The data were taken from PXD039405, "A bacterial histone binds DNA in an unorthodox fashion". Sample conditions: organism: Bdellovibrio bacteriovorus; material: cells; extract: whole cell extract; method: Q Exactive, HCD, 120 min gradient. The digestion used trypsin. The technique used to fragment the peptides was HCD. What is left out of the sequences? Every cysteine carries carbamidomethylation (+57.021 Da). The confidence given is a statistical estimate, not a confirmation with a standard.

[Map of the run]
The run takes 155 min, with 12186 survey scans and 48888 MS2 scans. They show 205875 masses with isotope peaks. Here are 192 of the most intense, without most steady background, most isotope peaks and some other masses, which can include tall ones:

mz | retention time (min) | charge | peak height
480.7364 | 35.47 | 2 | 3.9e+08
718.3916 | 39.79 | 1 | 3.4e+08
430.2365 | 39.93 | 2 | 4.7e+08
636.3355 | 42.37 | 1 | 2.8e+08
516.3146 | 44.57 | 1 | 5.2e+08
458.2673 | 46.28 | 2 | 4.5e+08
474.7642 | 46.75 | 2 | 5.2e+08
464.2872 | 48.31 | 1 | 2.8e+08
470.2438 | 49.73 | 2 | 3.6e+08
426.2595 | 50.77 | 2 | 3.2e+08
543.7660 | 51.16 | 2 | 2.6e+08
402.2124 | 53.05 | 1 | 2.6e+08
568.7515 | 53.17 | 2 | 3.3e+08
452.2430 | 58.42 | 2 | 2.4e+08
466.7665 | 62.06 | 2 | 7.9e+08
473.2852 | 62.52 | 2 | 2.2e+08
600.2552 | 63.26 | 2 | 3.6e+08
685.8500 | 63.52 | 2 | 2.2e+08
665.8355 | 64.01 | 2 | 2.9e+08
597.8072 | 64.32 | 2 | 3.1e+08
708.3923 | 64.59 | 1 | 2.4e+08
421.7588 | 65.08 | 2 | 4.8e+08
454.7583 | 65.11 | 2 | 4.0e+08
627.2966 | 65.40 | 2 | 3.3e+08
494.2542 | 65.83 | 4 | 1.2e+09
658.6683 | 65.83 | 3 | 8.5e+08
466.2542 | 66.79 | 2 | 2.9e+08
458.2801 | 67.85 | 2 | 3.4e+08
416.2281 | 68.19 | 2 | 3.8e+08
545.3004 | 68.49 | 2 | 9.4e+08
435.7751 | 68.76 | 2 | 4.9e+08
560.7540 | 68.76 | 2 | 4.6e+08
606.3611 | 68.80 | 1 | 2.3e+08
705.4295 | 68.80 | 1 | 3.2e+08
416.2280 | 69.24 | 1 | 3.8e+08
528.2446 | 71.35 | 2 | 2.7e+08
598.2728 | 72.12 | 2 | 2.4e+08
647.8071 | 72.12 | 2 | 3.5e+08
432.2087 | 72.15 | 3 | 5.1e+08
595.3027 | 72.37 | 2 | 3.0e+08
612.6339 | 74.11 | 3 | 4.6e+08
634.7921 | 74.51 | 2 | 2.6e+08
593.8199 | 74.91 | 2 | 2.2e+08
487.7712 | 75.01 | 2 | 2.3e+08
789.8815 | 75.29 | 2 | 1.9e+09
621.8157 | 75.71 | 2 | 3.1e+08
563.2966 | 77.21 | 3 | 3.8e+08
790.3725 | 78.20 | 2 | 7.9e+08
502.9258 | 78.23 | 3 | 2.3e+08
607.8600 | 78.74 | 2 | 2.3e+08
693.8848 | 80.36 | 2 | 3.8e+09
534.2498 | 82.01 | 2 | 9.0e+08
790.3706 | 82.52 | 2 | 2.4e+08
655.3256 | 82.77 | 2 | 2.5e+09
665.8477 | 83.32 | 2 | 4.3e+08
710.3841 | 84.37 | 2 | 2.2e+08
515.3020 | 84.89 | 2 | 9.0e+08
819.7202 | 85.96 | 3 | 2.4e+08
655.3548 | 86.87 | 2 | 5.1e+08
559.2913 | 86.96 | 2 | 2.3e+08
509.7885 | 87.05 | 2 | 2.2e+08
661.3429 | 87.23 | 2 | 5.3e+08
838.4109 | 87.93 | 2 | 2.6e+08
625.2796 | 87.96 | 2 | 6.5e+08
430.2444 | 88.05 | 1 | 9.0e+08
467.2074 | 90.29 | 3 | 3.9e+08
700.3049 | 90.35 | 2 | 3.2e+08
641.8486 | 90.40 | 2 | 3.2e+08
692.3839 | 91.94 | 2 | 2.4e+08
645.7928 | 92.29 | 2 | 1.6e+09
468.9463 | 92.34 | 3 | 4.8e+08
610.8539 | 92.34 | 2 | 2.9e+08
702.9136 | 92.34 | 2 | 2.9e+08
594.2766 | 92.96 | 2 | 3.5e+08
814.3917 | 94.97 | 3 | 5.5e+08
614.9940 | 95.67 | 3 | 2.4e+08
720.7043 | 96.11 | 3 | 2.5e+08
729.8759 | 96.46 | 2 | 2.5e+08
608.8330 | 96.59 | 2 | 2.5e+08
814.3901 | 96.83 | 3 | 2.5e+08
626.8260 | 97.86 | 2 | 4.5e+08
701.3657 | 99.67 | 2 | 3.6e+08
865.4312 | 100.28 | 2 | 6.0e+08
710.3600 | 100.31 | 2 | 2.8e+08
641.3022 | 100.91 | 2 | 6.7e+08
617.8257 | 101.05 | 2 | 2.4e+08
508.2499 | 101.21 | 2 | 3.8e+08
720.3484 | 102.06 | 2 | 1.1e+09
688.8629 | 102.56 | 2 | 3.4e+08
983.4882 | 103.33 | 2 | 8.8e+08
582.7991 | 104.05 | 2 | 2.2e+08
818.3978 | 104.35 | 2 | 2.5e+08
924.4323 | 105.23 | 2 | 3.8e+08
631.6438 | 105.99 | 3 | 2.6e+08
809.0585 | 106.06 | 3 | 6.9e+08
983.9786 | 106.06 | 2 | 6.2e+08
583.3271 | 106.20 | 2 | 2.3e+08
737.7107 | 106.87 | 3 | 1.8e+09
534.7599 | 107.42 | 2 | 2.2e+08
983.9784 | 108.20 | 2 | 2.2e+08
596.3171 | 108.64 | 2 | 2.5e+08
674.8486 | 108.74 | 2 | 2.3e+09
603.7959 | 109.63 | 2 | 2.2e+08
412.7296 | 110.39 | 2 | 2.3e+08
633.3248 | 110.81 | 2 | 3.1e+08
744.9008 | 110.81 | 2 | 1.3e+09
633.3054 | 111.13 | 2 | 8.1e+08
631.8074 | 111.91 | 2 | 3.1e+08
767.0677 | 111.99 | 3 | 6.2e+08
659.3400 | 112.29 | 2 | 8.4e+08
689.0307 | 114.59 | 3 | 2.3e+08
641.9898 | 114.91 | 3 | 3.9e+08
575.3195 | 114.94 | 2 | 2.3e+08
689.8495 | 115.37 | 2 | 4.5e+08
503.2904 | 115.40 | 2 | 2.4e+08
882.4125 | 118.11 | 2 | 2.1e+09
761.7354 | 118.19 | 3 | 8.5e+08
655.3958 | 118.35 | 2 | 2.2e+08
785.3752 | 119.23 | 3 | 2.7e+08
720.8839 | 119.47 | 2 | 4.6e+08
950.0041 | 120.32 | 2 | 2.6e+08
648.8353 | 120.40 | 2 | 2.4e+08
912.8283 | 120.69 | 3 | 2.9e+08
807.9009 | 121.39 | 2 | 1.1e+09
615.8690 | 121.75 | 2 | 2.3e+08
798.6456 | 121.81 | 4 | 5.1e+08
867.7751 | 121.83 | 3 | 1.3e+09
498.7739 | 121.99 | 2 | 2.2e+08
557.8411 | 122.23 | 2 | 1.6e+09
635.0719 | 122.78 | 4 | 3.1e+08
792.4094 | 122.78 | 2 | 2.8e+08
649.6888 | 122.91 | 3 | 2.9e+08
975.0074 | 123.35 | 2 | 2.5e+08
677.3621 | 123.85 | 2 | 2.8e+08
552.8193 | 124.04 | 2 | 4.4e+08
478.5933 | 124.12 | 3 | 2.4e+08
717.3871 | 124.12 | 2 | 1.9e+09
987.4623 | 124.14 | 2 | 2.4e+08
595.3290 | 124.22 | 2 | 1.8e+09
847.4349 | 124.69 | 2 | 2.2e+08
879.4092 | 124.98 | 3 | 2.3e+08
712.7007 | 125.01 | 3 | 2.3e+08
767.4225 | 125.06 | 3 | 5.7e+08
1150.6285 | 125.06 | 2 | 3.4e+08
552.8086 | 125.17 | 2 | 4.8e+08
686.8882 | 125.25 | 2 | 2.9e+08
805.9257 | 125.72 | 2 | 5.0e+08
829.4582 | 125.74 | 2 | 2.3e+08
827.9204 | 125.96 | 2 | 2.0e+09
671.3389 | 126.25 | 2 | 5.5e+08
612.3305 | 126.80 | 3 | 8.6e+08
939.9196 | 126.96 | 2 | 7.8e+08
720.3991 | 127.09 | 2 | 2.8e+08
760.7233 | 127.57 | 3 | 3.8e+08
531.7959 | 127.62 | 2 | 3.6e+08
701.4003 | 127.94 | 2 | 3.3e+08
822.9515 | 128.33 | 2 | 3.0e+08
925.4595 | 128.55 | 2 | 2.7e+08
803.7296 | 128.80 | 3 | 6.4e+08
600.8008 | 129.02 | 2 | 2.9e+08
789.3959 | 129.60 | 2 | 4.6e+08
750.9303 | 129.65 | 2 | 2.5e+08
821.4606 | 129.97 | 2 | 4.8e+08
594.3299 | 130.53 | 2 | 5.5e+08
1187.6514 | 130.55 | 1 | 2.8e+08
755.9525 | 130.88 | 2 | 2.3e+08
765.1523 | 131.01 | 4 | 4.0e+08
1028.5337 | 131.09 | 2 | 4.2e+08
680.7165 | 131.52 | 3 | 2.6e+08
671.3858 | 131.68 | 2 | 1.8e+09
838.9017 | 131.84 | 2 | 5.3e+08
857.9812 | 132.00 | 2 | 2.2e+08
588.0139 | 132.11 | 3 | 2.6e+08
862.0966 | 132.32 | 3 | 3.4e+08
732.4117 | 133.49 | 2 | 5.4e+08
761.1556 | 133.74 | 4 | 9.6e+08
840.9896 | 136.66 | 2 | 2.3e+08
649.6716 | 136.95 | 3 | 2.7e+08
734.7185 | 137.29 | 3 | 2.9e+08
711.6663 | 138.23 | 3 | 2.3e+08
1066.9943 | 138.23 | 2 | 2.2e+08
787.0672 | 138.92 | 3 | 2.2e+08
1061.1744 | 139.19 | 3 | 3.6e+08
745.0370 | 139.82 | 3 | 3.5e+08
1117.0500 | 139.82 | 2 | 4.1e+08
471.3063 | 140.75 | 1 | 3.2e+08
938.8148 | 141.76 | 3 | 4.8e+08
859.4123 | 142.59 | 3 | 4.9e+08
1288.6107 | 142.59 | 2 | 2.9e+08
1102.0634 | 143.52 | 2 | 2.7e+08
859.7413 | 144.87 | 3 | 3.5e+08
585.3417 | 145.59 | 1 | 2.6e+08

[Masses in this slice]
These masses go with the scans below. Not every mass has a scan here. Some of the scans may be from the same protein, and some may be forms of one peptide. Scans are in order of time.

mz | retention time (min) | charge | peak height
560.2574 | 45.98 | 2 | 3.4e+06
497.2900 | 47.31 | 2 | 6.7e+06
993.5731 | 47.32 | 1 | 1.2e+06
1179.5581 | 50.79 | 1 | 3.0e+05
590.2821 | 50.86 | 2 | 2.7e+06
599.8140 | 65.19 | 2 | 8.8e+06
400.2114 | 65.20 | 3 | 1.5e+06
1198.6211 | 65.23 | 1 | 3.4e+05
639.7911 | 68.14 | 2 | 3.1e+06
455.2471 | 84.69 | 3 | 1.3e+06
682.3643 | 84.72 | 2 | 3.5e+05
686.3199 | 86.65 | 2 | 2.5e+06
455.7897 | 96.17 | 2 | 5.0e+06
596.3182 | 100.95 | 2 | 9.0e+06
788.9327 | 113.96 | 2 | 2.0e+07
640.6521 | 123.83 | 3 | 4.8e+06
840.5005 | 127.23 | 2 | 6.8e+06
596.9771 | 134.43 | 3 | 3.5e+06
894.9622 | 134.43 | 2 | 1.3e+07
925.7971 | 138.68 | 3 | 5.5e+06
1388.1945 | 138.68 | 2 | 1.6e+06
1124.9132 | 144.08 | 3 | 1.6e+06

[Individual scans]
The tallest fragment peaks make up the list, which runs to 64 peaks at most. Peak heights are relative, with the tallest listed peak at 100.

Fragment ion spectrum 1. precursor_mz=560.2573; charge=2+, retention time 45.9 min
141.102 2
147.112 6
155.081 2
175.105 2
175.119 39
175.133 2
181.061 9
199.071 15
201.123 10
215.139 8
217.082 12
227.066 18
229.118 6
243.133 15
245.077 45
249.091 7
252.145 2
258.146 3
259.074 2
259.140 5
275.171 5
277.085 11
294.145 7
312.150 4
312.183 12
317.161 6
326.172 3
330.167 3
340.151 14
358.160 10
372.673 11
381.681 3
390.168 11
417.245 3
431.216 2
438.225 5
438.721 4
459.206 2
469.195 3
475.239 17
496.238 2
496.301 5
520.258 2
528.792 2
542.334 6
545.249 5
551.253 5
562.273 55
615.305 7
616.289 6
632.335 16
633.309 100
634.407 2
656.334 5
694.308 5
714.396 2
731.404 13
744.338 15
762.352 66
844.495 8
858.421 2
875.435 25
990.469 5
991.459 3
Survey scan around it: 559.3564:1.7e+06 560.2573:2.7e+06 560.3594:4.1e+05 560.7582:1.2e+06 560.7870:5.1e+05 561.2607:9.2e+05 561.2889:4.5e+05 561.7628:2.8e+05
Annotation:
175.119: y1 +R
475.239: y3 +YH
562.273: y4 +S
633.309: y5 +A
317.161: y5^2+
762.352: y6 +E
381.681: y6^2+
875.435: y7 +L
438.225: y7^2+
990.469: y8 +D
245.077: b2 +ED
358.160: b3 +L
545.249: y4-17
615.305: y5-18
616.289: y5-17
744.338: y6-18
372.673: y6-18^2+
227.066: b2-18
340.151: b3-18
469.195: b4-18
217.082: a2
330.167: a3
551.253: parent-18^2+
201.123: DL-28 internal
215.139: LE-28 internal
229.118: DL internal
243.133: LE internal
Rank 1: EDLEASYHR
Estimated confidence: 0.99
Protein: beta-N-acetylhexosaminidase (bglX2, Q6MRE1)
Apparently also in the isolation window: M[Oxidation]ELVSQAAQK, charge 2, m/z 560.78; its peaks: y1 147.112, y2 275.171, b2 277.085, b3 390.168, y4 417.245, y6 632.335, y7 731.404

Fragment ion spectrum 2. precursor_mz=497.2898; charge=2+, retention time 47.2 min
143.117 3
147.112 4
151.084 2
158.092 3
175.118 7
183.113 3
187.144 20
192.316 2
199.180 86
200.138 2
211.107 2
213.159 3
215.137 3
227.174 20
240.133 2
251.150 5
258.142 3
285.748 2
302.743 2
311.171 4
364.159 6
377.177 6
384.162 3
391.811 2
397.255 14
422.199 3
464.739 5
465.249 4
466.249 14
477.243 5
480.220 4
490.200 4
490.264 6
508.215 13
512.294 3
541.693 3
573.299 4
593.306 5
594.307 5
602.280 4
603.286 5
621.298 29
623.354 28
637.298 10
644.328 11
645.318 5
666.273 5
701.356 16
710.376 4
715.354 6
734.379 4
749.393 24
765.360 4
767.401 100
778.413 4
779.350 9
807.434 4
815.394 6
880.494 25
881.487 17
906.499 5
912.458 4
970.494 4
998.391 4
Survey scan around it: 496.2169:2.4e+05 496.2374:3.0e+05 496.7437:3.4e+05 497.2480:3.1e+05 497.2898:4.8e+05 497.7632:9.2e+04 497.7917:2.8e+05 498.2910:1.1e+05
Annotation:
147.112: y1 +K
397.255: y3 +HL
623.354: y5 +PE
710.376: y6 +S
767.401: y7 +G
880.494: y8 +I
227.174: b2 +II
734.379: b7
749.393: y7-18
199.180: a2
240.133: IGS-18 internal
251.150: HL internal
258.142: IGS internal
364.159: PEH internal
477.243: PEHL internal
Rank 1: IIGSPEHLK
Estimated confidence: 0.99
Protein: beta-N-acetylhexosaminidase (bglX2, Q6MRE1)

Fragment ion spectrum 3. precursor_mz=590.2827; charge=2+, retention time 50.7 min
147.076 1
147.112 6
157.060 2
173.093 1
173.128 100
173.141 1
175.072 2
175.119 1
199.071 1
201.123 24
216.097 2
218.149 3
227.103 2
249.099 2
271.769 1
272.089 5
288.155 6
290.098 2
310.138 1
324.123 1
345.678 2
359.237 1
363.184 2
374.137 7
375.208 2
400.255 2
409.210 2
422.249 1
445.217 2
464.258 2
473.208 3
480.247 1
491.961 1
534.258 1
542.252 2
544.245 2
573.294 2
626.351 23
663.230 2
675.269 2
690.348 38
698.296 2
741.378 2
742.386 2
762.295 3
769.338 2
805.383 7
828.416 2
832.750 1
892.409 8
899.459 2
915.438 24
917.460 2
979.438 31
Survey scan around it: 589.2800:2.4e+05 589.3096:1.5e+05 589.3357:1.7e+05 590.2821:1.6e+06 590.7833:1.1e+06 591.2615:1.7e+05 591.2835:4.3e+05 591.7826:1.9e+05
Annotation:
147.112: y1 +K
218.149: y2 +A
464.258: y4 +M[Oxidation]V
690.348: y6 +PE
345.678: y6^2+
805.383: y7 +D
892.409: y8 +S
979.438: y9 +S
201.123: b2 +SI
288.155: b3 +S
400.255: y4-64
626.351: y6-64
741.378: y7-64
915.438: y9-64
698.296: b7-18
173.128: a2
147.076: SS-28 internal
157.060: SS-18 internal
175.072: SS internal
227.103: PE internal
272.089: SSD-18 internal
290.098: SSD internal
374.137: PEM[Oxidation] internal
473.208: PEM[Oxidation]V internal
544.245: PEM[Oxidation]VA internal
Rank 1: SISSDPEM[Oxidation]VAK
Estimated confidence: 0.99
Protein: beta-N-acetylhexosaminidase (bglX2, Q6MRE1)

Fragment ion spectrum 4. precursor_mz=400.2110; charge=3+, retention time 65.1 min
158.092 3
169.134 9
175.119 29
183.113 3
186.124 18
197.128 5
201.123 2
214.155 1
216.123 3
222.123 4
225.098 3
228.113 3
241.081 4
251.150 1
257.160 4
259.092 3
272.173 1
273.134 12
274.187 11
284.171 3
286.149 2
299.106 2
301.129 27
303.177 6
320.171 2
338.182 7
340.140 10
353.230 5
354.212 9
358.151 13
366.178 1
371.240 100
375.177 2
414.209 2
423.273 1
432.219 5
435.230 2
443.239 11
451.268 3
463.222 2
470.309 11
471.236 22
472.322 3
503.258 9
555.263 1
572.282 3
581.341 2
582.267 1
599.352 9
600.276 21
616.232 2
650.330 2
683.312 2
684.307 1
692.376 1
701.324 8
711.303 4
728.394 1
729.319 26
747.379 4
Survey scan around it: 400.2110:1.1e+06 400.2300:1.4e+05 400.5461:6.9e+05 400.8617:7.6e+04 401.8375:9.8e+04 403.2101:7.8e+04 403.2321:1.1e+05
Annotation:
175.119: y1 +R
274.187: y2 +V
371.240: y3 +P
186.124: y3^2+
470.309: y4 +V
599.352: y5 +E
728.394: y6 +E
301.129: b2 +HY
358.151: b3 +G
471.236: b4 +I
600.276: b5 +E
729.319: b6 +E
463.222: b8^2+ +VP
158.092: y1-17
257.160: y2-17
353.230: y3-18
354.212: y3-17
581.341: y5-18
340.140: b3-18
582.267: b5-18
711.303: b6-18
273.134: a2
443.239: a4
572.282: a5
701.324: a6
169.134: VP-28 internal
197.128: VP internal
241.081: EE-18 internal
259.092: EE internal
Rank 1: HYGIEEVPVR
Estimated confidence: 0.99
Protein: beta-N-acetylhexosaminidase (bglX2, Q6MRE1)

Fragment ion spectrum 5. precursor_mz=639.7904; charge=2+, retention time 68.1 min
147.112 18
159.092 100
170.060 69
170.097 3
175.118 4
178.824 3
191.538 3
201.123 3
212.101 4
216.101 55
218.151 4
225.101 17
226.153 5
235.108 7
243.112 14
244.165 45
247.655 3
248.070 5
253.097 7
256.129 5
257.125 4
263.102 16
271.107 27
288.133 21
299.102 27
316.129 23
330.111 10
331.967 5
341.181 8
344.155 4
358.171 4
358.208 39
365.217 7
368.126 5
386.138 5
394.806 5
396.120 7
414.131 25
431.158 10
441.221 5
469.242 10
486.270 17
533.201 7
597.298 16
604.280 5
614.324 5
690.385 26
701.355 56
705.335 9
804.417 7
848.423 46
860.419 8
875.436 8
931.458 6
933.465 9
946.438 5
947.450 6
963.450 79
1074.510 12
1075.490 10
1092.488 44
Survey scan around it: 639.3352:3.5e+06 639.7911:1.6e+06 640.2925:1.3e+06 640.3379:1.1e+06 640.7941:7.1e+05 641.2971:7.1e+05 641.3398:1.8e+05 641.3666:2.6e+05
Annotation:
147.112: y1 +K
244.165: y2 +P
358.208: y3 +N
486.270: y4 +Q
614.324: y5 +Q
701.355: y6 +S
848.423: y7 +F
963.450: y8 +D
1092.488: y9 +E
316.129: b2 +WE
431.158: b3 +D
226.153: y2-18
341.181: y3-17
469.242: y4-17
597.298: y5-17
288.133: a2
212.101: NP internal
235.108: FS internal
257.125: QQ internal
263.102: DF internal
344.155: SQQ internal
159.092: imm(W)
Rank 1: WEDFSQQNPK
Estimated confidence: 0.99
Protein: Thiosulfate sulfurtransferase (sseA, Q6MKQ0)

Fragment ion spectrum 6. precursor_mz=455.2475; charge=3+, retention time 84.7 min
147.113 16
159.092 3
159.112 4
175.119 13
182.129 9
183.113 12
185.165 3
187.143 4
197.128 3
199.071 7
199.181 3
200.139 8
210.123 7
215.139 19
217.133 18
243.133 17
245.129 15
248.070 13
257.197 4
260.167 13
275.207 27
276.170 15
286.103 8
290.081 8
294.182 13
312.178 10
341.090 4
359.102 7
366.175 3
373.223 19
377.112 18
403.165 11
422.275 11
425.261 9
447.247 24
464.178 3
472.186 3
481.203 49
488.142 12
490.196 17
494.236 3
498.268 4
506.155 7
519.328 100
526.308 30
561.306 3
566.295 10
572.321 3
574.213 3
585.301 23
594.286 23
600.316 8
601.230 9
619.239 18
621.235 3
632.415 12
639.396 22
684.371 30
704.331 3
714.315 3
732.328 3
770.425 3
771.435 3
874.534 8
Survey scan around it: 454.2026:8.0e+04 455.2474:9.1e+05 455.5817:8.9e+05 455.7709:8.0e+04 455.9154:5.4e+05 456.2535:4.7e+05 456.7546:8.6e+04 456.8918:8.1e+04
Annotation:
147.113: y1 +K
275.207: y2 +K
422.275: y3 +F
519.328: y4 +P
260.167: y4^2+
632.415: y5 +I
874.534: y7 +EL
561.306: y9^2+ +SC
243.133: b2 +LE
490.196: b4 +SC
619.239: b5 +E
732.328: b6 +L
257.197: y2-18
472.186: b4-18
601.230: b5-18
714.315: b6-18
600.316: b10-18^2+
215.139: a2
704.331: a6
359.102: ESC-18 internal
373.223: PFK internal
377.112: ESC internal
403.165: CEL internal
506.155: ESCE internal
Rank 1: LESCELIPFKK
Estimated confidence: 0.98
Protein: beta-N-acetylhexosaminidase (bglX2, Q6MRE1)

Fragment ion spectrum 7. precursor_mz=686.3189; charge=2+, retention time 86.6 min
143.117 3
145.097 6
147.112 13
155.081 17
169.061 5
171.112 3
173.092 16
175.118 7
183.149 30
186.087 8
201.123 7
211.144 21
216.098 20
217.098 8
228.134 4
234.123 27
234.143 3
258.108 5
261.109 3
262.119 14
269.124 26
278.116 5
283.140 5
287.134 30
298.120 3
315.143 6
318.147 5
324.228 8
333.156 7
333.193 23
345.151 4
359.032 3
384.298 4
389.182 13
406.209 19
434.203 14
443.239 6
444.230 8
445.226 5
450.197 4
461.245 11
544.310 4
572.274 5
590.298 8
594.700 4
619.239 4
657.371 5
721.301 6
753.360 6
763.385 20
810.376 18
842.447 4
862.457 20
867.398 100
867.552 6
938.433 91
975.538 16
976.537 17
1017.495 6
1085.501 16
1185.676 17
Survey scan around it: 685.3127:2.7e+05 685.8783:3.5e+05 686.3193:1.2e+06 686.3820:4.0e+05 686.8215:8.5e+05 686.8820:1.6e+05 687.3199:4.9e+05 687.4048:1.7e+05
Annotation:
147.112: y1 +K
333.193: y2 +W
461.245: y3 +Q
590.298: y4 +E
753.360: y5 +Y
810.376: y6 +G
867.398: y7 +G
938.433: y8 +A
1085.501: y9 +F
173.092: b2 +AT
287.134: b3 +N
434.203: b4 +F
443.239: y3-18
572.274: y4-18
155.081: b2-18
269.124: b3-18
145.097: a2
406.209: a4
186.087: AGG internal
216.098: TN internal
234.123: NF-28 internal
258.108: EQ internal
262.119: NF internal
315.143: QW internal
333.156: NFA internal
Rank 1: ATNFAGGYEQWK
Estimated confidence: 0.99
Protein: Thiosulfate sulfurtransferase (sseA, Q6MKQ0)

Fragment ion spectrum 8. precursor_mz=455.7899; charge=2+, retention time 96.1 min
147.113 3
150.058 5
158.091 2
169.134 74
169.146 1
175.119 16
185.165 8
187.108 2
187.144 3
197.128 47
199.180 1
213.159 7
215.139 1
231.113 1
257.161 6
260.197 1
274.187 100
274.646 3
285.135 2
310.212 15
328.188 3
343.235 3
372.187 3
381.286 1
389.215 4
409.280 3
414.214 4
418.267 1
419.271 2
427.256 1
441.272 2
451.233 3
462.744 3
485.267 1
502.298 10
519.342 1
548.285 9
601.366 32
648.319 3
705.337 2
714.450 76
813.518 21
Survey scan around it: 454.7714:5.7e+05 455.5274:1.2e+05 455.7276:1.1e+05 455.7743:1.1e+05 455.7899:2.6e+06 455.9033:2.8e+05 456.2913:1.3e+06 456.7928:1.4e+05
Annotation:
175.119: y1 +R
274.187: y2 +V
389.215: y3 +D
502.298: y4 +L
601.366: y5 +V
714.450: y6 +I
813.518: y7 +V
197.128: b2 +PV
310.212: b3 +I
409.280: b4 +V
158.091: y1-17
257.161: y2-17
372.187: y3-17
485.267: y4-17
169.134: a2
381.286: a4
185.165: VI-28 internal
213.159: VI internal
328.188: VLD internal
427.256: VLDV internal
441.272: IVLD internal
Rank 1: PVIVLDVR
Estimated confidence: 0.99
Protein: Thiosulfate sulfurtransferase (sseA, Q6MKQ0)

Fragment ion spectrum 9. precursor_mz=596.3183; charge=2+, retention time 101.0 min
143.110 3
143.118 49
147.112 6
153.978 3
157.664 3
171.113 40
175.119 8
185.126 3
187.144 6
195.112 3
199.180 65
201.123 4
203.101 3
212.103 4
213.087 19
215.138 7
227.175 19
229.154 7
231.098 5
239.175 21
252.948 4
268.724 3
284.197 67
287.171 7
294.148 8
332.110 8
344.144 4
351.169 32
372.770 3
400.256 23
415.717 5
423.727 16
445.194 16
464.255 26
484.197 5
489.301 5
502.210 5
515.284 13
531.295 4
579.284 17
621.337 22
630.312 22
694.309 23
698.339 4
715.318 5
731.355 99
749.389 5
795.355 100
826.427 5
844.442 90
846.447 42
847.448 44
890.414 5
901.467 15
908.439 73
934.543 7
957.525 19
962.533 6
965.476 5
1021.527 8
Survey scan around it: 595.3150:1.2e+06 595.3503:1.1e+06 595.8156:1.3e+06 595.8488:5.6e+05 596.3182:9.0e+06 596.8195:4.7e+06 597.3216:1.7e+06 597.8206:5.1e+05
Annotation:
147.112: y1 +K
294.148: y2 +M[Oxidation]
351.169: y3 +G
464.255: y4 +L
579.284: y5 +D
694.309: y6 +D
795.355: y7 +T
908.439: y8 +I
1021.527: y9 +I
171.113: b2 +GL
284.197: b3 +I
287.171: y3-64
400.256: y4-64
515.284: y5-64
630.312: y6-64
731.355: y7-64
844.442: y8-64
957.525: y9-64
143.118: a2
332.110: TDD internal
344.144: DDL internal
445.194: ITDD internal
Rank 1: GLIITDDLGM[Oxidation]K
Estimated confidence: 0.99
Protein: beta-N-acetylhexosaminidase (bglX2, Q6MRE1)

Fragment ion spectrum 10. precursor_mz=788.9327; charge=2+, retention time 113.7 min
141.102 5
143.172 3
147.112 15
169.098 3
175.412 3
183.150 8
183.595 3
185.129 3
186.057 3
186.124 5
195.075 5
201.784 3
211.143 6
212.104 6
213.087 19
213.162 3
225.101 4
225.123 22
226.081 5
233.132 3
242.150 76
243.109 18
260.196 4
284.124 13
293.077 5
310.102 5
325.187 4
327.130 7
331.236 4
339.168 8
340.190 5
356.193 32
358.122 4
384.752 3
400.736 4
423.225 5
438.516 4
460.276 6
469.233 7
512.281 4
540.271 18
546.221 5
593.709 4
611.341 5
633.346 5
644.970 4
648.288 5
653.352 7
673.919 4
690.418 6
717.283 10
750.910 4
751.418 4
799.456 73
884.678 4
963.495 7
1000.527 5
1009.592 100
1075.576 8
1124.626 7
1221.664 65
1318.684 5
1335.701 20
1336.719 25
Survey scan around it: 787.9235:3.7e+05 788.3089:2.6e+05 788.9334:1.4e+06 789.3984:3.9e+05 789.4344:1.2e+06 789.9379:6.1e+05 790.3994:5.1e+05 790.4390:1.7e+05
Annotation:
147.112: y1 +K
260.196: y2 +I
331.236: y3 +A
460.276: y4 +E
799.456: y7 +PLE
1009.592: y9 +PL
1124.626: y10 +D
1221.664: y11 +P
611.341: y11^2+
1335.701: y12 +N
242.150: b2 +IQ
356.193: b3 +N
1318.684: y12-17
225.123: b2-17
339.168: b3-17
183.150: PL-28 internal
185.129: AI internal
211.143: PL internal
212.104: NP internal
213.087: PD internal
243.109: QN internal
327.130: NPD internal
423.225: PDPL internal
653.352: PLEEAI internal
Rank 1: IQNPDPLPLEEAIK
Estimated confidence: 0.99
Protein: beta-N-acetylhexosaminidase (bglX2, Q6MRE1)

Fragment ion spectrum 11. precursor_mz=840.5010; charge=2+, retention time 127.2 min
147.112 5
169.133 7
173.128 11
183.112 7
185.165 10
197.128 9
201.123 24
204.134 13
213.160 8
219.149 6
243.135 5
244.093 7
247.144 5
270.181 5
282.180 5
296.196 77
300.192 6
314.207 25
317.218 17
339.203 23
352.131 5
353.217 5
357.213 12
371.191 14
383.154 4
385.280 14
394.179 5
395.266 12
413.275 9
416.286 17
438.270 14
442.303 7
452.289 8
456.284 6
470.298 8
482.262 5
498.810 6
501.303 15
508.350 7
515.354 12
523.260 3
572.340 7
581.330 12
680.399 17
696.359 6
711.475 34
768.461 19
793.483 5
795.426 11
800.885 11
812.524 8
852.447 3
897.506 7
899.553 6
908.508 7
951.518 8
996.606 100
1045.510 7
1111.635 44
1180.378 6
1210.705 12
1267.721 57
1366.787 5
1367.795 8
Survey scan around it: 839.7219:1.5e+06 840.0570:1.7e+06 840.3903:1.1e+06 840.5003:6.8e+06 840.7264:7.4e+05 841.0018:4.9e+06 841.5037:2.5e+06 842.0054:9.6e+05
Annotation:
147.112: y1 +K
204.134: y2 +G
317.218: y3 +L
416.286: y4 +V
515.354: y5 +V
711.475: y7 +PV
812.524: y8 +T
899.553: y9 +S
996.606: y10 +P
498.810: y10^2+
1111.635: y11 +D
1210.705: y12 +V
1267.721: y13 +G
1366.787: y14 +V
201.123: b2 +LS
314.207: b3 +L
413.275: b4 +V
470.298: b5 +G
300.192: y3-17
183.112: b2-18
296.196: b3-18
395.266: b4-18
452.289: b5-18
951.518: b10-18
173.128: a2
385.280: a4
442.303: a5
169.133: PV-28 internal
185.165: LV-28 internal
197.128: PV internal
213.160: LV internal
270.181: LVG internal
357.213: SLVG internal
371.191: VGVD internal
482.262: PSTPV internal
508.350: PVVVL internal
581.330: PSTPVV internal
1367.795: y14 isotope
Rank 1: LSLVGVDPSTPVVVLGK
Estimated confidence: 0.99
Protein: Thiosulfate sulfurtransferase (sseA, Q6MKQ0)

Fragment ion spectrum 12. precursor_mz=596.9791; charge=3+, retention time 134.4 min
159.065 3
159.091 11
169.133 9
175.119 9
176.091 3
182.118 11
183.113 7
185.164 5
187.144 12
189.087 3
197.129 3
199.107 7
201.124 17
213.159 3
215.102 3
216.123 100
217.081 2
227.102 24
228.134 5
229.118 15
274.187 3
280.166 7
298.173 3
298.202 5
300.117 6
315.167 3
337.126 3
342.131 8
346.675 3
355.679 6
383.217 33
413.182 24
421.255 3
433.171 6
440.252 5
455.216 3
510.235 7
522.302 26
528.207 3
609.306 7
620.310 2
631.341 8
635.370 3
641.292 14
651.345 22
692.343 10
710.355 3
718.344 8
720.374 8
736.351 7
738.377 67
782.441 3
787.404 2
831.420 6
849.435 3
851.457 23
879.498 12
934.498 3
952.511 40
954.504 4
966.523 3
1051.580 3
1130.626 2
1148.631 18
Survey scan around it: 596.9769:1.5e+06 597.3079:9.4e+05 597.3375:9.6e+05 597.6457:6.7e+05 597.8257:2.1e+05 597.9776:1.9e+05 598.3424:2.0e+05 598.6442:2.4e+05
Annotation:
175.119: y1 +R
274.187: y2 +V
421.255: y3 +F
522.302: y4 +T
651.345: y5 +E
738.377: y6 +S
851.457: y7 +L
952.511: y8 +T
1051.580: y9 +V
1148.631: y10 +P
229.118: b2 +ID
455.216: b4 +PE
641.292: b5 +W
934.498: y8-18
1130.626: y10-18
201.124: a2
298.173: a3
169.133: PV-28 internal
189.087: SE-28 internal
197.129: PV internal
199.107: PE-28 internal
217.081: SE internal
227.102: PE internal
342.131: DPE internal
413.182: PEW internal
510.235: PEWP internal
528.207: DPEW internal
609.306: PEWPV internal
710.355: PEWPVT internal
159.091: imm(W)
Rank 1: IDPEWPVTLSETFVR
Estimated confidence: 0.99
Protein: beta-N-acetylhexosaminidase (bglX2, Q6MRE1)

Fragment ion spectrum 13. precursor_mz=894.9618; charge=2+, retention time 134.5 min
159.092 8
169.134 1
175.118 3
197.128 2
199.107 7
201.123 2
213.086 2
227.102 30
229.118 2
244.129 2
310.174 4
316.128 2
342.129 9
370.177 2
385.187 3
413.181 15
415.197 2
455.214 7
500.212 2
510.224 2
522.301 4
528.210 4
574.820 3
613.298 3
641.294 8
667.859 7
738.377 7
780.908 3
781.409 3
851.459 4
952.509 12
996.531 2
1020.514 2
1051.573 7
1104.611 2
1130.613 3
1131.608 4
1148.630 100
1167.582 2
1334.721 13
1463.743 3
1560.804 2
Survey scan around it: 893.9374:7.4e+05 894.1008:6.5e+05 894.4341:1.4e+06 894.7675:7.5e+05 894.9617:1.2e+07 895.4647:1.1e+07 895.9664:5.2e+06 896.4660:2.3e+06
The same neutral mass as scan 12, at another charge and at about the same time. Recurring here: that scan's b5, y1, y4, y6, y7, y8, y9 and y10.
Annotation:
175.118: y1 +R
522.301: y4 +TFV
738.377: y6 +SE
851.459: y7 +L
952.509: y8 +T
1051.573: y9 +V
1148.630: y10 +P
574.820: y10^2+
1334.721: y11 +W
667.859: y11^2+
1463.743: y12 +E
1560.804: y13 +P
780.908: y13^2+
229.118: b2 +ID
455.214: b4 +PE
641.294: b5 +W
1130.613: y10-18
1131.608: y10-17
201.123: a2
613.298: a5
169.134: PV-28 internal
197.128: PV internal
199.107: PE-28 internal
213.086: DP internal
227.102: PE internal
316.128: EW internal
342.129: DPE internal
413.181: PEW internal
528.210: DPEW internal
159.092: imm(W)
781.409: y13^2+ isotope
Rank 1: IDPEWPVTLSETFVR
Estimated confidence: 0.99
Protein: beta-N-acetylhexosaminidase (bglX2, Q6MRE1)

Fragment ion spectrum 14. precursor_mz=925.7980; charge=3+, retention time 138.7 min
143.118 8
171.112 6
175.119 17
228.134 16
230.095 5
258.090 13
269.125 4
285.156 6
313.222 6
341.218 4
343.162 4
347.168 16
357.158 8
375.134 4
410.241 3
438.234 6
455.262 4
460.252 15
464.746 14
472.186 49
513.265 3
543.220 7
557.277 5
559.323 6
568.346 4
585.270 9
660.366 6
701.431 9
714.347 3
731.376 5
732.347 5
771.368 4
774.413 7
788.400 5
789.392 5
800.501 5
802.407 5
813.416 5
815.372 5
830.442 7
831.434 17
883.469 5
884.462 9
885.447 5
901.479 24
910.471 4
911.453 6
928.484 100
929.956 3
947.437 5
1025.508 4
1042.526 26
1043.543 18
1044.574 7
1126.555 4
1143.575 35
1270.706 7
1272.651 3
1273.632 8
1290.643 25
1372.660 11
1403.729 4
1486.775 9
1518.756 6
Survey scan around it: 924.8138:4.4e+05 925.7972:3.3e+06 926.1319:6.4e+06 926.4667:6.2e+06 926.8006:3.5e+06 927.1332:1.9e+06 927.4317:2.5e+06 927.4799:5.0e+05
Annotation:
175.119: y1 +R
347.168: y3 +GD
460.252: y4 +I
559.323: y5 +V
660.366: y6 +T
774.413: y7 +N
831.434: y8 +G
928.484: y9 +P
464.746: y9^2+
1042.526: y10 +N
1143.575: y11 +T
1290.643: y12 +F
1403.729: y13 +I
1518.756: y14 +D
171.112: b2 +AV
228.134: b3 +G
341.218: b4 +I
455.262: b5 +N
568.346: b6 +L
830.442: b8 +DF
901.479: b9 +A
1372.660: b13
910.471: y9-18
911.453: y9-17
1025.508: y10-17
1126.555: y11-17
438.234: b5-17
813.416: b8-17
883.469: b9-18
143.118: a2
313.222: a4
230.095: PC-28 internal
258.090: PC internal
269.125: NPG internal
285.156: GIN internal
343.162: NLD internal
357.158: PCV internal
375.134: CVD internal
472.186: PCVD internal
585.270: PCVDI internal
Rank 1: AVGINLDFAPCVDIFTNPGNTVIGDR
Estimated confidence: 0.99
Protein: beta-N-acetylhexosaminidase (bglX2, Q6MRE1)

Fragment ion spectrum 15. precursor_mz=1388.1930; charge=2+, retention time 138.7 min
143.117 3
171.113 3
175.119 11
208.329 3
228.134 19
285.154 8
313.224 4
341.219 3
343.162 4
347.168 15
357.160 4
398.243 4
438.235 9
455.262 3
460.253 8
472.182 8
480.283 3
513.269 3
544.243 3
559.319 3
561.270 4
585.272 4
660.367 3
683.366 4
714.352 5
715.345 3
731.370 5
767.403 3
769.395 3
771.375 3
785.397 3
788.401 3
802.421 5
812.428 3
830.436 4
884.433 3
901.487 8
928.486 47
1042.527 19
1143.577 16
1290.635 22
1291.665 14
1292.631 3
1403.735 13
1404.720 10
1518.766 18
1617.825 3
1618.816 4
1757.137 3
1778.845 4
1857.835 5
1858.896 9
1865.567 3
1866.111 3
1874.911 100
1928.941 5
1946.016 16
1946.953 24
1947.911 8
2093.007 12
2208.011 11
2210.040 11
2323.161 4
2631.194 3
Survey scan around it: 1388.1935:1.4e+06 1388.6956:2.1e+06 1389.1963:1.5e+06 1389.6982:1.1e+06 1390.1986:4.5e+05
Same neutral mass as scan 14, at another charge and at about the same time. Shared peaks include that scan's y5, y6, y9, y10, y11, y12, y13 and y14.
Annotation:
175.119: y1 +R
347.168: y3 +GD
460.253: y4 +I
559.319: y5 +V
660.367: y6 +T
928.486: y9 +PGN
1042.527: y10 +N
1143.577: y11 +T
1290.635: y12 +F
1403.735: y13 +I
1518.766: y14 +D
1617.825: y15 +V
1874.911: y17 +PC
2093.007: y19 +FA
171.113: b2 +AV
228.134: b3 +G
341.219: b4 +I
455.262: b5 +N
683.366: b7 +LD
830.436: b8 +F
901.487: b9 +A
1928.941: y18-17
438.235: b5-17
812.428: b8-18
143.117: a2
313.224: a4
285.154: GIN internal
343.162: NLD internal
357.160: PCV internal
398.243: GINL internal
585.272: PCVDI internal
1618.816: y15 isotope
Rank 1: AVGINLDFAPCVDIFTNPGNTVIGDR
Estimated confidence: 0.99
Protein: beta-N-acetylhexosaminidase (bglX2, Q6MRE1)

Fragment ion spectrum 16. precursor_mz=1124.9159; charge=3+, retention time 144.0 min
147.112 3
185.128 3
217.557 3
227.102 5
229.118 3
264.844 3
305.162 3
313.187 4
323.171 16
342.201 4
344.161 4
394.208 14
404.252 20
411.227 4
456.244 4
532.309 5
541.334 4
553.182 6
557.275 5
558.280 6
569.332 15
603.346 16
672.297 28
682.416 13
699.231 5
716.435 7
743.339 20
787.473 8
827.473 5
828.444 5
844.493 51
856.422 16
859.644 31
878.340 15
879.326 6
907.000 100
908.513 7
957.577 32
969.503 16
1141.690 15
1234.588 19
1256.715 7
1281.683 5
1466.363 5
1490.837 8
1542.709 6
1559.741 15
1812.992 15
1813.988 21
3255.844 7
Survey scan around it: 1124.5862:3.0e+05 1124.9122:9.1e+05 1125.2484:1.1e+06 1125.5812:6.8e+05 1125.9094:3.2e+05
Annotation:
147.112: y1 +K
404.252: y4 +GSL
532.309: y5 +Q
603.346: y6 +A
716.435: y7 +L
787.473: y8 +A
844.493: y9 +G
957.577: y10 +L
1141.690: y12 +AI
1256.715: y13 +D
1490.837: y15 +AY
1812.992: y18 +PPQ
907.000: y18^2+
456.244: b5
569.332: b6 +L
682.416: b7 +L
1234.588: b11
1559.741: b14 +PEV
827.473: b8-18
1542.709: b14-17
541.334: a6
185.128: AI internal
227.102: PE internal
229.118: DL internal
313.187: LAQ internal
323.171: PPQ internal
342.201: DLL internal
394.208: PPQA internal
557.275: PPQAY internal
672.297: PPQAYD internal
558.280: PPQAY internal isotope
1813.988: y18 isotope
Rank 1: AGVDLLLYCNDPEVPPQAYDAILGALAQGSLK with an M+1 precursor
Estimated confidence: 0.99
Protein: beta-N-acetylhexosaminidase (bglX2, Q6MRE1)

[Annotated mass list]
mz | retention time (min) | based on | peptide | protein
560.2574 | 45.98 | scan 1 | EDLEASYHR | bglX2
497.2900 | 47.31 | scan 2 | IIGSPEHLK | bglX2
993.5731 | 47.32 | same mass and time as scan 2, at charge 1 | IIGSPEHLK | bglX2
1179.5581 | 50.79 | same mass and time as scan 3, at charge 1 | SISSDPEM[Oxidation]VAK | bglX2
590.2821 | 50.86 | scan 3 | SISSDPEM[Oxidation]VAK | bglX2
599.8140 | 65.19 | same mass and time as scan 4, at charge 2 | HYGIEEVPVR | bglX2
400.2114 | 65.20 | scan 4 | HYGIEEVPVR | bglX2
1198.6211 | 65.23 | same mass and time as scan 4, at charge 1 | HYGIEEVPVR | bglX2
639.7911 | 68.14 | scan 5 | WEDFSQQNPK | sseA
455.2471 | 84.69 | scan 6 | LESCELIPFKK | bglX2
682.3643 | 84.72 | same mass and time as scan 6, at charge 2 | LESCELIPFKK | bglX2
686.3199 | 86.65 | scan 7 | ATNFAGGYEQWK | sseA
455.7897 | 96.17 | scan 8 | PVIVLDVR | sseA
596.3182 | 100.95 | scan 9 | GLIITDDLGM[Oxidation]K | bglX2
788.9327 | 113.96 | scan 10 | IQNPDPLPLEEAIK | bglX2
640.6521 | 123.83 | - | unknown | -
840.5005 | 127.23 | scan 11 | LSLVGVDPSTPVVVLGK | sseA
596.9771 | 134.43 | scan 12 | IDPEWPVTLSETFVR | bglX2
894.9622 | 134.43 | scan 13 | IDPEWPVTLSETFVR | bglX2
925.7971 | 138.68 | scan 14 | AVGINLDFAPCVDIFTNPGNTVIGDR | bglX2
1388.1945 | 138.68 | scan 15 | AVGINLDFAPCVDIFTNPGNTVIGDR | bglX2
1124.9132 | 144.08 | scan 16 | AGVDLLLYCNDPEVPPQAYDAILGALAQGSLK with an M+1 precursor | bglX2

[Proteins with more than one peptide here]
- Scans 1, 2, 3, 4, 6, 9, 10, 12, 13, 14, 15 and 16: 10 peptides of beta-N-acetylhexosaminidase (bglX2, Q6MRE1). These scans cover residues 118-154, 199-209, 228-242, 253-263, 268-277, 281-312, 314-322 and 331-353 of its 370 residues.
- Scans 5, 7, 8 and 11: 4 peptides of Thiosulfate sulfurtransferase (sseA, Q6MKQ0). These scans cover residues 67-76, 92-108, 184-191 and 270-281 of its 281 residues.